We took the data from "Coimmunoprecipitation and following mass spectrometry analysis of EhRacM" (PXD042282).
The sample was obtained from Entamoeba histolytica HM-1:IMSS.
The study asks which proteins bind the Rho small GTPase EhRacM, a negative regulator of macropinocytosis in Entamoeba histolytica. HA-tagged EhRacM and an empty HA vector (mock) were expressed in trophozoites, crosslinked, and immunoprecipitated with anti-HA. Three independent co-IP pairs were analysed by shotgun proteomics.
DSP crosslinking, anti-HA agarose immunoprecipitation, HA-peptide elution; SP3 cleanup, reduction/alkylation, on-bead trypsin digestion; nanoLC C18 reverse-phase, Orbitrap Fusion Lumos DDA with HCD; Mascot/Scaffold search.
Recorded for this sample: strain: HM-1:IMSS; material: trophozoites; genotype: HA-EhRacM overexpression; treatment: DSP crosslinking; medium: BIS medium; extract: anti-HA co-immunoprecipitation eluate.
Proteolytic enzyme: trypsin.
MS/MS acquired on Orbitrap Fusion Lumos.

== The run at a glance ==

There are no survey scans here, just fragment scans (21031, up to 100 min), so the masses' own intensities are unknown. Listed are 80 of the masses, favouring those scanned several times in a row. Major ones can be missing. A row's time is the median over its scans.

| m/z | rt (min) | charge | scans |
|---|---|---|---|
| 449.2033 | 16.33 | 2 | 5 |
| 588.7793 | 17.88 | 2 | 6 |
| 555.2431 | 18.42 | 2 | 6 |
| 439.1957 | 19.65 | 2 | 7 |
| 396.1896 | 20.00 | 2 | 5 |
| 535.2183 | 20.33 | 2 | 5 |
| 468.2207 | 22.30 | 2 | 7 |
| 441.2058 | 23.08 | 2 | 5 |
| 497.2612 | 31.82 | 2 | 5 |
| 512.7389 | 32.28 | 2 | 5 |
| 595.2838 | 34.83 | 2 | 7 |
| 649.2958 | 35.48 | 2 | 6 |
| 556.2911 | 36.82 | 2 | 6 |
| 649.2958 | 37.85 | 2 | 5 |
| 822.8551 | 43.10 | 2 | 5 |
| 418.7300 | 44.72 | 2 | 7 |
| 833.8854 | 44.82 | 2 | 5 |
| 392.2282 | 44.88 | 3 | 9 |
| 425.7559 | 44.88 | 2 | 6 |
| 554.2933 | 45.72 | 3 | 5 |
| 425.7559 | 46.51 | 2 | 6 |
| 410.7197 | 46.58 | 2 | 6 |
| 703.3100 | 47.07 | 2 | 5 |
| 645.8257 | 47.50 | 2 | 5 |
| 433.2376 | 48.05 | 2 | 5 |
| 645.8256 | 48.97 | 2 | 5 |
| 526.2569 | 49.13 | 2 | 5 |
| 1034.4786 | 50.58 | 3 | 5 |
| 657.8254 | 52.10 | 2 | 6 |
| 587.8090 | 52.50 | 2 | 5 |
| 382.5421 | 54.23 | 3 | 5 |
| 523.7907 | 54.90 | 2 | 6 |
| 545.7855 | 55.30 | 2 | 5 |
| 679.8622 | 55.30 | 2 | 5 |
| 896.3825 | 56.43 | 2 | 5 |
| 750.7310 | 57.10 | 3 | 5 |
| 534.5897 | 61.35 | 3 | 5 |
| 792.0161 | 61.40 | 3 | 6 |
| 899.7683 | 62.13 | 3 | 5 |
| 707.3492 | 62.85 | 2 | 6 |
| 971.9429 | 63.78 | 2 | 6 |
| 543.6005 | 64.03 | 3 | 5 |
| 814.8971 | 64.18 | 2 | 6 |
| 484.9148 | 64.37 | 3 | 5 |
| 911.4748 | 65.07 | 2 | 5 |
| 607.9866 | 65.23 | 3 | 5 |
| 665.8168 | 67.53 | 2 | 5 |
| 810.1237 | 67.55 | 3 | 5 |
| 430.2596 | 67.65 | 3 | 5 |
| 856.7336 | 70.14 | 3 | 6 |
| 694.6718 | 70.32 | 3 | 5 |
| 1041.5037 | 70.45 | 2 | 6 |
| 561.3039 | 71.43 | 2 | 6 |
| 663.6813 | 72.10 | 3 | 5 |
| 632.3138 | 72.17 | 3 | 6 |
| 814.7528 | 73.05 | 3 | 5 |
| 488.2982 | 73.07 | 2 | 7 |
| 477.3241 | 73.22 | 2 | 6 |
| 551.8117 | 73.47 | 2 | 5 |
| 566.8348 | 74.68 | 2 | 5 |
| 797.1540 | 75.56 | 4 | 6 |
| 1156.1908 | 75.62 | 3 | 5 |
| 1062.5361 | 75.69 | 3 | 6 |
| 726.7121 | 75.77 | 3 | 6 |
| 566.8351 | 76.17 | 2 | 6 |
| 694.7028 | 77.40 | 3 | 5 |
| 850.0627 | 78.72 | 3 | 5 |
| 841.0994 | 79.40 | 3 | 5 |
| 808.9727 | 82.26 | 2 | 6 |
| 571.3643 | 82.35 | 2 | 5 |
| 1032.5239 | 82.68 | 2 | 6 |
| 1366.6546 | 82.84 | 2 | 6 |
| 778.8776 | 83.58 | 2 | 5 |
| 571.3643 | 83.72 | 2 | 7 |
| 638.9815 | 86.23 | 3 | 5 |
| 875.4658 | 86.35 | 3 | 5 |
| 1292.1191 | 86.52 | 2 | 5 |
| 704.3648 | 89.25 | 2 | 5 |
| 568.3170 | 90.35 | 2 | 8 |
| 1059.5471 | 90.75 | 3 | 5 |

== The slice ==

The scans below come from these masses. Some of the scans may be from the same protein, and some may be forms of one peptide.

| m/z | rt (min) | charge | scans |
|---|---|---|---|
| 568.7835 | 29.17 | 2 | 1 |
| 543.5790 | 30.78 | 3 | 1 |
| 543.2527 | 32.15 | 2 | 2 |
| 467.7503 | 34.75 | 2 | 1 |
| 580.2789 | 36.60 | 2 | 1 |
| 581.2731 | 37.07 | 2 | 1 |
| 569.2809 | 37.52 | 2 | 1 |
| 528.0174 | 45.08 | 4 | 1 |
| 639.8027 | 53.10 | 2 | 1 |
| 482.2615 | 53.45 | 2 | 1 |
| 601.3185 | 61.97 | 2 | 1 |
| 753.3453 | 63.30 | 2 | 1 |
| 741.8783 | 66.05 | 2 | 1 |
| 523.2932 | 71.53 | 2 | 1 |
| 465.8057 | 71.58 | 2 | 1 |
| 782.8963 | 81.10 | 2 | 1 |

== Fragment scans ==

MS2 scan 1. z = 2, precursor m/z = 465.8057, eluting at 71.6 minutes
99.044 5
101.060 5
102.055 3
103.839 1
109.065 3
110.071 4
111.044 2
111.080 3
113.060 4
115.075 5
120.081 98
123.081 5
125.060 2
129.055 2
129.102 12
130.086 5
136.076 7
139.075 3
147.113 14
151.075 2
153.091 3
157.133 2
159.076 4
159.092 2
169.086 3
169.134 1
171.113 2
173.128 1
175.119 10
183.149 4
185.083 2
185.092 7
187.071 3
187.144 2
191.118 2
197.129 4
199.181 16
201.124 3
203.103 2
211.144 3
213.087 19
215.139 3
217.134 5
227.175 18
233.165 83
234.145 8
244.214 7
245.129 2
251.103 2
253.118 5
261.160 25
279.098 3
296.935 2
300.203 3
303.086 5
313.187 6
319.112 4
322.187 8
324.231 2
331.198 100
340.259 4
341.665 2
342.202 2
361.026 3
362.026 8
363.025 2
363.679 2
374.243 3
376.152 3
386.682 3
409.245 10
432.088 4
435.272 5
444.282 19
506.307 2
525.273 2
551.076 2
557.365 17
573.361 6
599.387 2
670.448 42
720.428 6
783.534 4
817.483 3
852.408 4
Peaks accounted for:
147.113,y1
234.145,y2
331.198,y3
444.282,y4
557.365,y5
670.448,y6
783.534,y7
261.160,b2
374.243,b3
129.102,y1-H2O
130.086,y1-NH3
313.187,y3-H2O
233.165,a2
183.149,internal LP-CO
185.092,internal PS
199.181,internal II-CO
211.144,internal LP
227.175,internal II
324.231,internal LLP
340.259,internal IIL
120.081,imm. F
Best hit: FIILLPSK
How sure: 99%

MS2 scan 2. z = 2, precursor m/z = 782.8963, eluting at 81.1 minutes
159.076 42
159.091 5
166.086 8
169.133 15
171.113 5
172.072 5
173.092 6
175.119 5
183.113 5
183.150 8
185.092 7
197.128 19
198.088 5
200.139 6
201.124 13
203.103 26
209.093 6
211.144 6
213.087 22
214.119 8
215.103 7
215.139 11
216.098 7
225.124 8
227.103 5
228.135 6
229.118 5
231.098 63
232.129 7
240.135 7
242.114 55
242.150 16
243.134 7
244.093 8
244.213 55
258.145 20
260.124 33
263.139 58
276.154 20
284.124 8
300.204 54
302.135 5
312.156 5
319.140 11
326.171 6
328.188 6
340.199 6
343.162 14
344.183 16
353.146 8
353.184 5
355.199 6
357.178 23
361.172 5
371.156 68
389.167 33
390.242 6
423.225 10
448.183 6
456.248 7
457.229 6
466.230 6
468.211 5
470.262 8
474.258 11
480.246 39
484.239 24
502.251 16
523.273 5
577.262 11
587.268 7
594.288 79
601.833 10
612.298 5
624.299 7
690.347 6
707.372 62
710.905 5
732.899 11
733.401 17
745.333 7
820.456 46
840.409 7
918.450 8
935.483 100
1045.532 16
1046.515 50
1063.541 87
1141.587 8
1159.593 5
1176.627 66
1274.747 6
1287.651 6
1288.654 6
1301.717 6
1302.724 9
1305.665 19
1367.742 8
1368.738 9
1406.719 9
Peaks accounted for:
276.154,y2
423.225,y3
480.246,y4
594.288,y5
707.372,y6
820.456,y7
935.483,y8
1063.541,y9
1176.627,y10
1305.665,y11
1406.719,y12
159.076,b2
260.124,b3
389.167,b4
502.251,b5
745.333,b7
258.145,y2-H2O
577.262,y5-NH3
690.347,y6-NH3
918.450,y8-NH3
1045.532,y9-H2O
1046.515,y9-NH3
523.273,y9-H2O++
1159.593,y10-NH3
1287.651,y11-H2O
242.114,b3-H2O
371.156,b4-H2O
484.239,b5-H2O
612.298,b6-H2O
840.409,b8-H2O
232.129,a3
361.172,a4
474.258,a5
172.072,internal NG
173.092,internal AT
200.139,internal IN-CO
201.124,internal DI-CO
203.103,internal TE-CO
213.087,internal TE-H2O
215.139,internal EL-CO
216.098,internal QD-CO
225.124,internal EL-H2O
228.135,internal IN
229.118,internal DI
231.098,internal TE
242.150,internal LQ
243.134,internal EL
244.093,internal QD
284.124,internal ATE-H2O
302.135,internal ATE
319.140,internal NGF
326.171,internal TEL-H2O
344.183,internal TEL
357.178,internal LQD
448.183,internal NGFE
456.248,internal DIIN
470.262,internal LQDI
1288.654,y11-H2O M+1
Best hit: SATELQDIINGFEK
How sure: 99%

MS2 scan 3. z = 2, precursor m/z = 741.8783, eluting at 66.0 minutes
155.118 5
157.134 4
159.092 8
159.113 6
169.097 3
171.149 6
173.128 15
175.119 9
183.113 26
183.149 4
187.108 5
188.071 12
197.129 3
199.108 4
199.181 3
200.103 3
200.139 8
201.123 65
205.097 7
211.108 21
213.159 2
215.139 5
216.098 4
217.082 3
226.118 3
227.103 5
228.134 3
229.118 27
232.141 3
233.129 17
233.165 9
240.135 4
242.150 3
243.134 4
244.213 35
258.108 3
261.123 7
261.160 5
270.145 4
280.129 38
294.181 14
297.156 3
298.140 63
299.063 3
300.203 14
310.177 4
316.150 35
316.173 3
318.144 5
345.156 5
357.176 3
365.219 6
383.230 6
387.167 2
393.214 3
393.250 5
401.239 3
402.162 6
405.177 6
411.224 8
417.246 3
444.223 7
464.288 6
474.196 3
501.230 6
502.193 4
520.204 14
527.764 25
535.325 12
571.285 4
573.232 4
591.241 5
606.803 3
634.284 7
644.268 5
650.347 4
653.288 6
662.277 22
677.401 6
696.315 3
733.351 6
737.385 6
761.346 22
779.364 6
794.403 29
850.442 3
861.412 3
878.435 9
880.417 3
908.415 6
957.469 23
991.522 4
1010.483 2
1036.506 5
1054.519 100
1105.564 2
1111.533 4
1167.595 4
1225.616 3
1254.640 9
Peaks accounted for:
294.181,y2
393.250,y3
464.288,y4
535.325,y5
650.347,y6
737.385,y7
794.403,y8
957.469,y9
1054.519,y10
527.764,y10++
1167.595,y11
1254.640,y12
229.118,b2
316.150,b3
1036.506,y10-H2O
211.108,b2-H2O
298.140,b3-H2O
411.224,b4-H2O
201.123,a2
159.113,internal VS-CO
169.097,internal VS-H2O
187.108,internal VS
233.129,internal PY-CO
242.150,internal AAV
258.108,internal DAA
261.123,internal PY
318.144,internal PYG
357.176,internal DAAV
405.177,internal PYGS
520.204,internal PYGSD
591.241,internal PYGSDA
Best hit: EVSLPYGSDAAVFK
How sure: 99%

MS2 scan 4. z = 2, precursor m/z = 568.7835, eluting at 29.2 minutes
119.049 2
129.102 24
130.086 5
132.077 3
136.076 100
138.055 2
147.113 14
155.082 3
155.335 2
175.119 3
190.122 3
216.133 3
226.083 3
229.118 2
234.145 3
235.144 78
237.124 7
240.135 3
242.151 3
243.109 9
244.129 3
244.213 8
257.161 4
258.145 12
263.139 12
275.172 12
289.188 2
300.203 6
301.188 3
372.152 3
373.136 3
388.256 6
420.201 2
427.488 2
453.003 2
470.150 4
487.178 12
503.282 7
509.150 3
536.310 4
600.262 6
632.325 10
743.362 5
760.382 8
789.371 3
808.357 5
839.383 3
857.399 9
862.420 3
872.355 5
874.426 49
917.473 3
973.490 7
Peaks accounted for:
147.113,y1
275.172,y2
388.256,y3
503.282,y4
632.325,y5
760.382,y6
874.426,y7
973.490,y8
263.139,b2
129.102,y1-H2O
130.086,y1-NH3
257.161,y2-H2O
258.145,y2-NH3
743.362,y6-NH3
857.399,y7-NH3
235.144,a2
229.118,internal DI
242.151,internal IQ
243.109,internal NQ
372.152,internal NQE
373.136,internal QED
487.178,internal NQED
136.076,imm. Y
Best hit: YVNQEDIQK
How sure: 99%

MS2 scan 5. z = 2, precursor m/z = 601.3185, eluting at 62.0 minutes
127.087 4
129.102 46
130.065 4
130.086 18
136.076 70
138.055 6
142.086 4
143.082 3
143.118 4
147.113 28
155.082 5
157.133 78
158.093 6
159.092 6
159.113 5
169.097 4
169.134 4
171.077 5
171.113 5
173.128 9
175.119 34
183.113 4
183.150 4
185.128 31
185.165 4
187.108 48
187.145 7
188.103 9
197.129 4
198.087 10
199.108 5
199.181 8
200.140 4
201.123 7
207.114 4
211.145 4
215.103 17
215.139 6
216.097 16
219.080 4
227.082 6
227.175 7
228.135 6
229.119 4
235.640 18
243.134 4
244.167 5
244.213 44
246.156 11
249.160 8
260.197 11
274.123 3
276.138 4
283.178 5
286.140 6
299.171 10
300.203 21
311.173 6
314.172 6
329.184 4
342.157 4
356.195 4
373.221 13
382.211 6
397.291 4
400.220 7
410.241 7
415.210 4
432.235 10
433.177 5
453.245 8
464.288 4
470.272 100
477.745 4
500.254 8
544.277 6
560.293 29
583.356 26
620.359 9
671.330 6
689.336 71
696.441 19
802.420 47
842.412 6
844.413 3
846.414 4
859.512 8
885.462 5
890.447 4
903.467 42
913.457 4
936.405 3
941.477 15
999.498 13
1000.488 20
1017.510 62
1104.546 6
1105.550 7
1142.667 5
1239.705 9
Peaks accounted for:
175.119,y1
246.156,y2
432.235,y3
560.293,y4
689.336,y5
802.420,y6
903.467,y7
1017.510,y8
185.128,b2
299.171,b3
400.220,b4
158.093,y1-NH3
415.210,y3-NH3
671.330,y5-H2O
885.462,y7-H2O
999.498,y8-H2O
1000.488,y8-NH3
500.254,y8-H2O++
382.211,b4-H2O
157.133,a2
311.173,internal LNT-H2O
329.184,internal LNT
159.092,imm. W
Best hit: ALNTLEQWAR
How sure: 99%

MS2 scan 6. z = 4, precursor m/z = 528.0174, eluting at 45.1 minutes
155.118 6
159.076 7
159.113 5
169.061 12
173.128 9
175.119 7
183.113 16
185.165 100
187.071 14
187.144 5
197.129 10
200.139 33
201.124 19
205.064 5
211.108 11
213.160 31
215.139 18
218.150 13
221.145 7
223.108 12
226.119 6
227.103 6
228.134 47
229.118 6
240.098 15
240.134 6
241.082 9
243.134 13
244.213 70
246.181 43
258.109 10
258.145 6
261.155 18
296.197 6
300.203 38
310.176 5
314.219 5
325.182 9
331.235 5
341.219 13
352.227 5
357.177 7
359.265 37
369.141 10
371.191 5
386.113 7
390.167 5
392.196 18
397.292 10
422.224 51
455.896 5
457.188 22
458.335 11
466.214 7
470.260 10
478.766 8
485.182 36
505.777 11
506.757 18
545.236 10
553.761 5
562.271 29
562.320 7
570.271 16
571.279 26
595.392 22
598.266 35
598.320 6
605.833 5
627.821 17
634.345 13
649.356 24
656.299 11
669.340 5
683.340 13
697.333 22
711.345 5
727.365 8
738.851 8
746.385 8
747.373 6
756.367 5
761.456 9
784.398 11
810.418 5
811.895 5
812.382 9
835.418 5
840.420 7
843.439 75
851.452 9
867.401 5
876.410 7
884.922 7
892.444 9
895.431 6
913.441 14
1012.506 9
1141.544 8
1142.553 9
Peaks accounted for:
261.155,y2
656.299,y5
784.398,y6
913.441,y7
1012.506,y8
506.757,y8++
1141.544,y9
571.279,y9++
627.821,y10++
756.367,y12++
884.922,y14++
228.134,b2
341.219,b3
470.260,b4
598.320,b5
727.365,b6
895.431,y7-H2O
562.271,y9-H2O++
683.340,y11-NH3++
747.373,y12-H2O++
811.895,y13-NH3++
876.410,y14-NH3++
211.108,b2-NH3
200.139,a2
357.177,internal NIE
371.191,internal IEQ
1142.553,y9 M+1
Best hit: INIEQEQIEVEKEHENK
How sure: 99%

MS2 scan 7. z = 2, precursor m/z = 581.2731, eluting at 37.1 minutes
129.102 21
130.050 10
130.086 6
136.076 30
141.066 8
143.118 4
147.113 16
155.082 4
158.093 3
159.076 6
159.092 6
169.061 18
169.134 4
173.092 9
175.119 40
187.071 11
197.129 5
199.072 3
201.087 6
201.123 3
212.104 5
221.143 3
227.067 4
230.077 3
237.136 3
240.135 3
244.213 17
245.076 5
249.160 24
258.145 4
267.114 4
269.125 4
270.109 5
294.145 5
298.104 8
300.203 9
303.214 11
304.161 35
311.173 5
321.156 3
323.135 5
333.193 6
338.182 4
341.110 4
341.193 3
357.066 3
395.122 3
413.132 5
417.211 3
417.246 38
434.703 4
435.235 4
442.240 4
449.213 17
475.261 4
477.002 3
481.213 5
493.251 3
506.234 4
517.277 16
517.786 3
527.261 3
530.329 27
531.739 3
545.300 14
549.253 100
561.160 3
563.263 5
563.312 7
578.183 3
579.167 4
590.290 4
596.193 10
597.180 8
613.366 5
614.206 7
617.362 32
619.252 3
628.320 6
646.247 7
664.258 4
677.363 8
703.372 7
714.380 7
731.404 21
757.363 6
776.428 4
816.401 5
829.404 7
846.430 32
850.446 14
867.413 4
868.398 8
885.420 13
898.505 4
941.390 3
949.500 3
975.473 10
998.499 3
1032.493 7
Peaks accounted for:
175.119,y1
304.161,y2
417.246,y3
530.329,y4
617.362,y5
731.404,y6
846.430,y7
975.473,y8
1032.493,y9
187.071,b2
158.093,y1-NH3
714.380,y6-NH3
829.404,y7-NH3
169.061,b2-H2O
298.104,b3-H2O
413.132,b4-H2O
614.206,b6-H2O
159.076,a2
Best hit: EGEDNSLIER
How sure: 99%

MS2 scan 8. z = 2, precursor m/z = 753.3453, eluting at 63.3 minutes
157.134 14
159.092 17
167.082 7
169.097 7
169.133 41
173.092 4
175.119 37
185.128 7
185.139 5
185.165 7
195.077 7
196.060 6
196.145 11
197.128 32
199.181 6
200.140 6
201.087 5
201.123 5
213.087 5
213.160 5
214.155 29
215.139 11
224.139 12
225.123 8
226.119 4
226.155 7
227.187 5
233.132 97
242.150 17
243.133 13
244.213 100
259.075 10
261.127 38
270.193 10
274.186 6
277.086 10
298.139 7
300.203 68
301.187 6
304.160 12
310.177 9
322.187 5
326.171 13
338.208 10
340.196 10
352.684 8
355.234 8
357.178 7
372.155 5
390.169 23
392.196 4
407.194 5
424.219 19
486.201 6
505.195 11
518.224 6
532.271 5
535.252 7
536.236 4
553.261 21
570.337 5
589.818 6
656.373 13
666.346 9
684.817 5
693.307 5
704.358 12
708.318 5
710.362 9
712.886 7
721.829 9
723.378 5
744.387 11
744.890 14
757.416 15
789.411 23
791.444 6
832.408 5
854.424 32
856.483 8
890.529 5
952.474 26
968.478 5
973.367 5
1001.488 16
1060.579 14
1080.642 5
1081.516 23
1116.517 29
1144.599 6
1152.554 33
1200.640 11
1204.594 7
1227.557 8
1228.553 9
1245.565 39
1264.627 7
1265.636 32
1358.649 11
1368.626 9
Peaks accounted for:
310.177,y2
424.219,y3
553.261,y4
666.346,y5
854.424,y7
1001.488,y8
1116.517,y9
1245.565,y10
1358.649,y11
261.127,b2
390.169,b3
505.195,b4
407.194,y3-NH3
535.252,y4-H2O
536.236,y4-NH3
1227.557,y10-H2O
197.128,b2-CH4SO
326.171,b3-CH4SO
372.155,b3-H2O
233.132,a2
357.178,internal IEN
1228.553,y10-H2O M+1
Best hit: M[Oxidation]LEDFTSIENYK
How sure: 99%
Likely co-fragmented peptide: QIGM[Oxidation]GFVTPAEAIR, 2+, precursor 753.39. Ions: y1 175.119, b2 242.150, y6 656.373, y7 757.416, y8 856.483, y10 1060.579, y12 1264.627

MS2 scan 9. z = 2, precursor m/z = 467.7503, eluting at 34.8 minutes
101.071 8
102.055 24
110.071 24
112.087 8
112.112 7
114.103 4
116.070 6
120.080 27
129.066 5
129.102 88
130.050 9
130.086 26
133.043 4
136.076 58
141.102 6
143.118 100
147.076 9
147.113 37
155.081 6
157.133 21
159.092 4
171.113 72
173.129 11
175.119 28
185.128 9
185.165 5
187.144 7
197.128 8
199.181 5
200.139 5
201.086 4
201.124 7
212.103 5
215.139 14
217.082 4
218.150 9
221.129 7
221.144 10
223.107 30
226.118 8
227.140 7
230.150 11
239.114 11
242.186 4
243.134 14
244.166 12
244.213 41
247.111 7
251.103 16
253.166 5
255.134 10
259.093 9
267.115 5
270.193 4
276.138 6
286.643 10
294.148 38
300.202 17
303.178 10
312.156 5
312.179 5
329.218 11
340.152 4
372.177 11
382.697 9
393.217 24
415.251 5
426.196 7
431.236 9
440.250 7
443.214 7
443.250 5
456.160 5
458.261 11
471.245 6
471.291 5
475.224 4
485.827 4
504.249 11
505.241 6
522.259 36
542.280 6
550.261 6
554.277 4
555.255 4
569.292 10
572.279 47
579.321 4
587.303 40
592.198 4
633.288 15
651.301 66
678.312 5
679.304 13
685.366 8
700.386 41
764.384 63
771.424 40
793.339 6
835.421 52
Peaks accounted for:
147.113,y1
294.148,y2
393.217,y3
522.259,y4
651.301,y5
764.384,y6
382.697,y6++
835.421,y7
171.113,b2
542.280,b5
129.102,y1-H2O
130.086,y1-NH3
230.150,y2-CH4SO
276.138,y2-H2O
329.218,y3-CH4SO
458.261,y4-CH4SO
504.249,y4-H2O
587.303,y5-CH4SO
633.288,y5-H2O
700.386,y6-CH4SO
771.424,y7-CH4SO
143.118,a2
372.177,internal IEE
443.214,internal AIEE
471.245,internal IEEV
102.055,imm. E
Best hit: VAIEEVM[Oxidation]K
How sure: 99%

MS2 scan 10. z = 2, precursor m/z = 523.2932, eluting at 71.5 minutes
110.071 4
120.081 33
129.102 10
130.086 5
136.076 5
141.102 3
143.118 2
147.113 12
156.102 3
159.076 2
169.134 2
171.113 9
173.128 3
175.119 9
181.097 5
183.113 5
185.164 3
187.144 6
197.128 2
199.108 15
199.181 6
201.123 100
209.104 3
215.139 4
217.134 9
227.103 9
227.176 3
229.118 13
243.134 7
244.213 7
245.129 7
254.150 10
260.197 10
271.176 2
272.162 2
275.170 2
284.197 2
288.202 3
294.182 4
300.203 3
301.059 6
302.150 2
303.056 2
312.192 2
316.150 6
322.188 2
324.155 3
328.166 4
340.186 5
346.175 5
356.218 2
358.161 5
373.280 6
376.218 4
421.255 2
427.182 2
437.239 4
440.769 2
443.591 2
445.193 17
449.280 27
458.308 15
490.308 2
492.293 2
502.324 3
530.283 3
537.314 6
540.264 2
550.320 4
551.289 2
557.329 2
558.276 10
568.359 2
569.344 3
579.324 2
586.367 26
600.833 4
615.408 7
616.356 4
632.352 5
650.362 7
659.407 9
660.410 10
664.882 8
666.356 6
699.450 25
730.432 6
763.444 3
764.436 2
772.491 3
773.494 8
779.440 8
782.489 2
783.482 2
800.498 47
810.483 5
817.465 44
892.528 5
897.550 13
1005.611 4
Peaks accounted for:
147.113,y1
260.197,y2
373.280,y3
502.324,y4
615.408,y5
730.432,y6
817.465,y7
229.118,b2
316.150,b3
129.102,y1-H2O
130.086,y1-NH3
201.123,a2
356.218,internal LEI
358.161,internal DLE
445.193,internal SDLE
Best hit: DLSDLEILK
How sure: 99%
Likely co-fragmented peptide: FPTIQGLIR, 2+, precursor 522.81. Ions: y1 175.119, b2 245.129, y2 288.202, b3 346.175, y4 458.308, y5 586.367, y6 699.450, y7 800.498, y8 897.550

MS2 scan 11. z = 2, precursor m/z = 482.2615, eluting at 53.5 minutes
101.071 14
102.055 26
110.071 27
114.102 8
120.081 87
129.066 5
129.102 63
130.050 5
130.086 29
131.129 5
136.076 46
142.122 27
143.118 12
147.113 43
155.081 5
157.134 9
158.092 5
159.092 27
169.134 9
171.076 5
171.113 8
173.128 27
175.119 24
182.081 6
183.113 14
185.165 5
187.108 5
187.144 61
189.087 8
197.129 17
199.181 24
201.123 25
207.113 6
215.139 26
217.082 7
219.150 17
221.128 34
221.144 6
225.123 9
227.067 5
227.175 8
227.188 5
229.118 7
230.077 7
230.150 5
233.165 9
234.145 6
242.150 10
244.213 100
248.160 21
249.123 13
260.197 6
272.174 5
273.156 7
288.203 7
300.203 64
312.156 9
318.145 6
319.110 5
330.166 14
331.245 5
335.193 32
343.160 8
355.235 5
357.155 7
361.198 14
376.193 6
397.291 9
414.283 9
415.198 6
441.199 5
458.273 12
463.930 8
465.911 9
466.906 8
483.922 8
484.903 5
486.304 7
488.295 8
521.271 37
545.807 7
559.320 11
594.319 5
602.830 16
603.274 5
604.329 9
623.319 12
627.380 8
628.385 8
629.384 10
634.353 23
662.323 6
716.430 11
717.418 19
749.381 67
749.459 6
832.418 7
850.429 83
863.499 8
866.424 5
Peaks accounted for:
147.113,y1
248.160,y2
335.193,y3
521.271,y4
634.353,y5
749.381,y6
850.429,y7
215.139,b2
330.166,b3
129.102,y1-H2O
130.086,y1-NH3
230.150,y2-H2O
832.418,y7-H2O
197.129,b2-H2O
312.156,b3-H2O
187.144,a2
415.198,internal DIW
159.092,imm. W
Best hit: ITDIWSTK
How sure: 99%

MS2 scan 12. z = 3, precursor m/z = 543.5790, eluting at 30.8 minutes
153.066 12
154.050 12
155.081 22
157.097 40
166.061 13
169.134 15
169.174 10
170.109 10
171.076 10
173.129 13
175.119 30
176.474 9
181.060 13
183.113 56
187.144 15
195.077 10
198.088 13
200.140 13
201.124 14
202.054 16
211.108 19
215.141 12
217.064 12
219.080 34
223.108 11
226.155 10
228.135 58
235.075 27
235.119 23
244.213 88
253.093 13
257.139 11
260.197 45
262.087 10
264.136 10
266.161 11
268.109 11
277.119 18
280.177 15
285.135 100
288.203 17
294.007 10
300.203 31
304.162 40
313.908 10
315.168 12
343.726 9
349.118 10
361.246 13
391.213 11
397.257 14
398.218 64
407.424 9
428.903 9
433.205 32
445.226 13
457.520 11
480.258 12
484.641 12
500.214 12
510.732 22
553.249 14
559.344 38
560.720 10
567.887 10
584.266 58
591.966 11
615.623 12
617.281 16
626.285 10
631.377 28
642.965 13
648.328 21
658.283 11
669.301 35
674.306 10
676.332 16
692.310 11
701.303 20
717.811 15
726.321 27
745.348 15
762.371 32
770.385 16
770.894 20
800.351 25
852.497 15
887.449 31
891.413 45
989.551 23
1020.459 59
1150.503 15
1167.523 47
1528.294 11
Peaks accounted for:
175.119,y1
304.162,y2
433.205,y3
648.328,y5
762.371,y6
891.413,y7
1020.459,y8
510.732,y8++
1167.523,y9
584.266,y9++
701.303,y11++
228.135,b2
315.168,b3
745.348,y6-NH3
1150.503,y9-NH3
669.301,y11-CH4SO++
211.108,b2-NH3
200.140,a2
349.118,internal NSM[Oxidation]
Best hit: LNSM[Oxidation]FEENSKEER
How sure: 99%

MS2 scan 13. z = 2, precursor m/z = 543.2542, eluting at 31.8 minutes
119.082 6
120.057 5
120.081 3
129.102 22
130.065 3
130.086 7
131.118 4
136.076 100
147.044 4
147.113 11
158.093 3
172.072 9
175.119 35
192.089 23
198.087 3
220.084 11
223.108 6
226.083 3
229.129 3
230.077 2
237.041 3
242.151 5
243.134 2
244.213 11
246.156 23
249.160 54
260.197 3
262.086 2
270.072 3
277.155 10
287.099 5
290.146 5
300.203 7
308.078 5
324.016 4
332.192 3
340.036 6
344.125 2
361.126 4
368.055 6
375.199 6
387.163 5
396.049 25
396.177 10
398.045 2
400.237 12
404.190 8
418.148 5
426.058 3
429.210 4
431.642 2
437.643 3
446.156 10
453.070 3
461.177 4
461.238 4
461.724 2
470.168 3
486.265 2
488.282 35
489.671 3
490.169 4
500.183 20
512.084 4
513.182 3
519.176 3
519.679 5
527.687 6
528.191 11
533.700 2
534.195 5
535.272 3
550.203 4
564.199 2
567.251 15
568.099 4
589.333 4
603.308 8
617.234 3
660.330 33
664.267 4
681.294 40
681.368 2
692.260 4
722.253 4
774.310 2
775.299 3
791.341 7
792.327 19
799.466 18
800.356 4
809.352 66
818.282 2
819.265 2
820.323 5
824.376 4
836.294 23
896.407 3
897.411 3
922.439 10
Peaks accounted for:
175.119,y1
290.146,y2
404.190,y3
567.251,y4
681.294,y5
809.352,y6
922.439,y7
461.724,y7++
277.155,b2
158.093,y1-NH3
387.163,y3-NH3
664.267,y5-NH3
791.341,y6-H2O
792.327,y6-NH3
396.177,y6-H2O++
249.160,a2
230.077,internal ND
242.151,internal LQ
136.076,imm. Y
Best hit: YLQNYNDR
How sure: 99%

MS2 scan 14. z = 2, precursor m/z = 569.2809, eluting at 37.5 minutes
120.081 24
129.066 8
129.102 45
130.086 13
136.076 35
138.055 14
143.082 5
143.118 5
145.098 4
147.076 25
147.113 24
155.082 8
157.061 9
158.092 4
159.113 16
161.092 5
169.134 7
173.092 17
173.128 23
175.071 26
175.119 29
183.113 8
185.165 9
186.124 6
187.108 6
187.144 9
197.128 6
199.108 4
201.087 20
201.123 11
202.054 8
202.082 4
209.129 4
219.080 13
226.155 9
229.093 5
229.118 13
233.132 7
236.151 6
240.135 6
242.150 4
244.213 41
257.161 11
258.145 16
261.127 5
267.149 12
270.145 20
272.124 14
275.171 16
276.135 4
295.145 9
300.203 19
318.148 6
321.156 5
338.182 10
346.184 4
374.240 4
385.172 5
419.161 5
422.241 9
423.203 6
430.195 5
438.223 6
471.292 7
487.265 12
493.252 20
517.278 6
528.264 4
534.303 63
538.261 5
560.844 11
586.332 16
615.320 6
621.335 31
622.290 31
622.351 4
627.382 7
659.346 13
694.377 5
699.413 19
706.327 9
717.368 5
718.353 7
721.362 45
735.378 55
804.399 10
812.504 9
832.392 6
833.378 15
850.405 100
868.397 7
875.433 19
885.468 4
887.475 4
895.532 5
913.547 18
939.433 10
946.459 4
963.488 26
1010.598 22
Peaks accounted for:
175.119,y1
338.182,y2
534.303,y4
621.335,y5
735.378,y6
850.405,y7
963.488,y8
175.071,b2
158.092,y1-NH3
321.156,y2-NH3
517.278,y4-NH3
717.368,y6-H2O
718.353,y6-NH3
832.392,y7-H2O
833.378,y7-NH3
946.459,y8-NH3
157.061,b2-H2O
270.145,b3-H2O
385.172,b4-H2O
147.076,a2
430.195,internal SLDN
136.076,imm. Y
Best hit: SSLDNSPVYR
How sure: 99%
Likely co-fragmented peptide: AEAM[Oxidation]VEFNGR, 2+, precursor 570.26. Ions: b2 201.087, b3 272.124, y3 346.184, b4 419.161, y4 493.252, y5 622.290, y6 721.362, y7 868.397, y8 939.433

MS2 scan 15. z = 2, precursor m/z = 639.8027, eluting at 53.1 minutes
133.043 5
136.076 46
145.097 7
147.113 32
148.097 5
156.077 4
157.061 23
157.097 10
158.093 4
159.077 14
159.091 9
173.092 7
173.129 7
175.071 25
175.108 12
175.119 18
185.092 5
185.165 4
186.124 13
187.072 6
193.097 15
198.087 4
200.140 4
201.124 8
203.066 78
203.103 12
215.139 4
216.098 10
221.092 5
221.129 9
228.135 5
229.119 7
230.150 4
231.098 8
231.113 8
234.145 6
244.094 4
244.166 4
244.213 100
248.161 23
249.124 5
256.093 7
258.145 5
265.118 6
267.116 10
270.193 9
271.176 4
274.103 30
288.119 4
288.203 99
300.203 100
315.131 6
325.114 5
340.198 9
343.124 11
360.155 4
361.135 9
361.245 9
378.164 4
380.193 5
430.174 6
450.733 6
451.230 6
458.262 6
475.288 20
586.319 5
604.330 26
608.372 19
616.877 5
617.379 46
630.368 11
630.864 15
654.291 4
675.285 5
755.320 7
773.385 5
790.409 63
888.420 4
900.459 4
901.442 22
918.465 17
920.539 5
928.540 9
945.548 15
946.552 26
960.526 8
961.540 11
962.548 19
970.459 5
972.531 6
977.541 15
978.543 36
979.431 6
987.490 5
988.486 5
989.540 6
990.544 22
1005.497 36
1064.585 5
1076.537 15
Peaks accounted for:
147.113,y1
248.161,y2
361.245,y3
475.288,y4
604.330,y5
790.409,y6
918.465,y7
1005.497,y8
1076.537,y9
203.066,b2
274.103,b3
361.135,b4
230.150,y2-H2O
458.262,y4-NH3
586.319,y5-H2O
773.385,y6-NH3
900.459,y7-H2O
901.442,y7-NH3
450.733,y7-H2O++
987.490,y8-H2O
256.093,b3-H2O
343.124,b4-H2O
175.071,a2
430.174,internal WEN
159.091,imm. W
988.486,y8-H2O M+1
Best hit: SDASQWENLTK
How sure: 99%

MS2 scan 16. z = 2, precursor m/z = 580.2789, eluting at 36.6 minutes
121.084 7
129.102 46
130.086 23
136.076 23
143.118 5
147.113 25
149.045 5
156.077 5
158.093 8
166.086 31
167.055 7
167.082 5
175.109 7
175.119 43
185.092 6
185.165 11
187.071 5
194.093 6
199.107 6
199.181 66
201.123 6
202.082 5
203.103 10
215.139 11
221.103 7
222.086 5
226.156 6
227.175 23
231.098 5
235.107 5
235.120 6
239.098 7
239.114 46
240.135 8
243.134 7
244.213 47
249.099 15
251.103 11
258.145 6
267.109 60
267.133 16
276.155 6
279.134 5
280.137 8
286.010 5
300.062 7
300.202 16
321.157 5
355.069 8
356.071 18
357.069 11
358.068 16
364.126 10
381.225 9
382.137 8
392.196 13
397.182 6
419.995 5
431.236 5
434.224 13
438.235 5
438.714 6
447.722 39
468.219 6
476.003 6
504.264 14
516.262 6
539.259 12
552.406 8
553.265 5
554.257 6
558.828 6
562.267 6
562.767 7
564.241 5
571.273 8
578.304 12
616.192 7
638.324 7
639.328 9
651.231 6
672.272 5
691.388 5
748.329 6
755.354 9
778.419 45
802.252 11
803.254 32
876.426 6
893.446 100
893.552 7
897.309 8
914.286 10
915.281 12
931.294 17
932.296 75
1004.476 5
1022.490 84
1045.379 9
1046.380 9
Peaks accounted for:
175.119,y1
431.236,y3
578.304,y4
691.388,y5
778.419,y6
893.446,y7
1022.490,y8
267.109,b2
382.137,b3
158.093,y1-NH3
876.426,y7-NH3
438.714,y7-NH3++
1004.476,y8-H2O
249.099,b2-H2O
364.126,b3-H2O
564.241,b5-H2O
239.114,a2
571.273,prec-H2O++
Best hit: HEDSLFQQR
How sure: 99%

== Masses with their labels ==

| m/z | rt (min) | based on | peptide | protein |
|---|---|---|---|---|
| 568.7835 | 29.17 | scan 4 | YVNQEDIQK | Dedicator of cytokinesis protein (C4LSG8) |
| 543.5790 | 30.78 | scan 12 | LNSM[Oxidation]FEENSKEER | Dedicator of cytokinesis protein (C4LSG8) |
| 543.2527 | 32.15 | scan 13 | YLQNYNDR | Dedicator of cytokinesis protein (C4LSG8) |
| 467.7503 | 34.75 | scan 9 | VAIEEVM[Oxidation]K | Dedicator of cytokinesis protein (C4LSG8) |
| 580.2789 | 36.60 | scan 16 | HEDSLFQQR | Dedicator of cytokinesis protein (C4LSG8) |
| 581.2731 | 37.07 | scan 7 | EGEDNSLIER | Dedicator of cytokinesis protein (C4LSG8) |
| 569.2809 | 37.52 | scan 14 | SSLDNSPVYR | Dedicator of cytokinesis protein (C4LSG8) |
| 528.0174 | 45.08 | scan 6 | INIEQEQIEVEKEHENK | Dedicator of cytokinesis protein (C4LSG8) |
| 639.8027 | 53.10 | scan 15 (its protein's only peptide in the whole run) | SDASQWENLTK | Chaperone binding protein (C4LYW6) (rests on one peptide) |
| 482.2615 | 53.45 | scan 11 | ITDIWSTK | Dedicator of cytokinesis protein (C4LSG8) |
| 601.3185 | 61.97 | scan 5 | ALNTLEQWAR | Dedicator of cytokinesis protein (C4LSG8) |
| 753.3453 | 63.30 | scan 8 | M[Oxidation]LEDFTSIENYK | Dedicator of cytokinesis protein (C4LSG8) |
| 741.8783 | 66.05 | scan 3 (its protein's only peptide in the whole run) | EVSLPYGSDAAVFK | Acetylornithine deacetylase, putative (C4M8M9) (rests on one peptide) |
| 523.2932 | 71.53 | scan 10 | DLSDLEILK | Dedicator of cytokinesis protein (C4LSG8) |
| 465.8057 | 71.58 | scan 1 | FIILLPSK | Dedicator of cytokinesis protein (C4LSG8) |
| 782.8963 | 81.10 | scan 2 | SATELQDIINGFEK | Dedicator of cytokinesis protein (C4LSG8) |

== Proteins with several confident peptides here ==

- Scans 1, 2, 4, 5, 6, 7, 8, 9, 10, 11, 12, 13, 14 and 16: 14 peptides of Dedicator of cytokinesis protein (EHI_151250, C4LSG8). These scans cover residues 129-147, 154-161, 205-212, 548-559, 1196-1203, 1304-1316, 1511-1530, 1721-1737, 1834-1847, 2014-2022, 2033-2040 and 2079-2087 of its 2537 residues.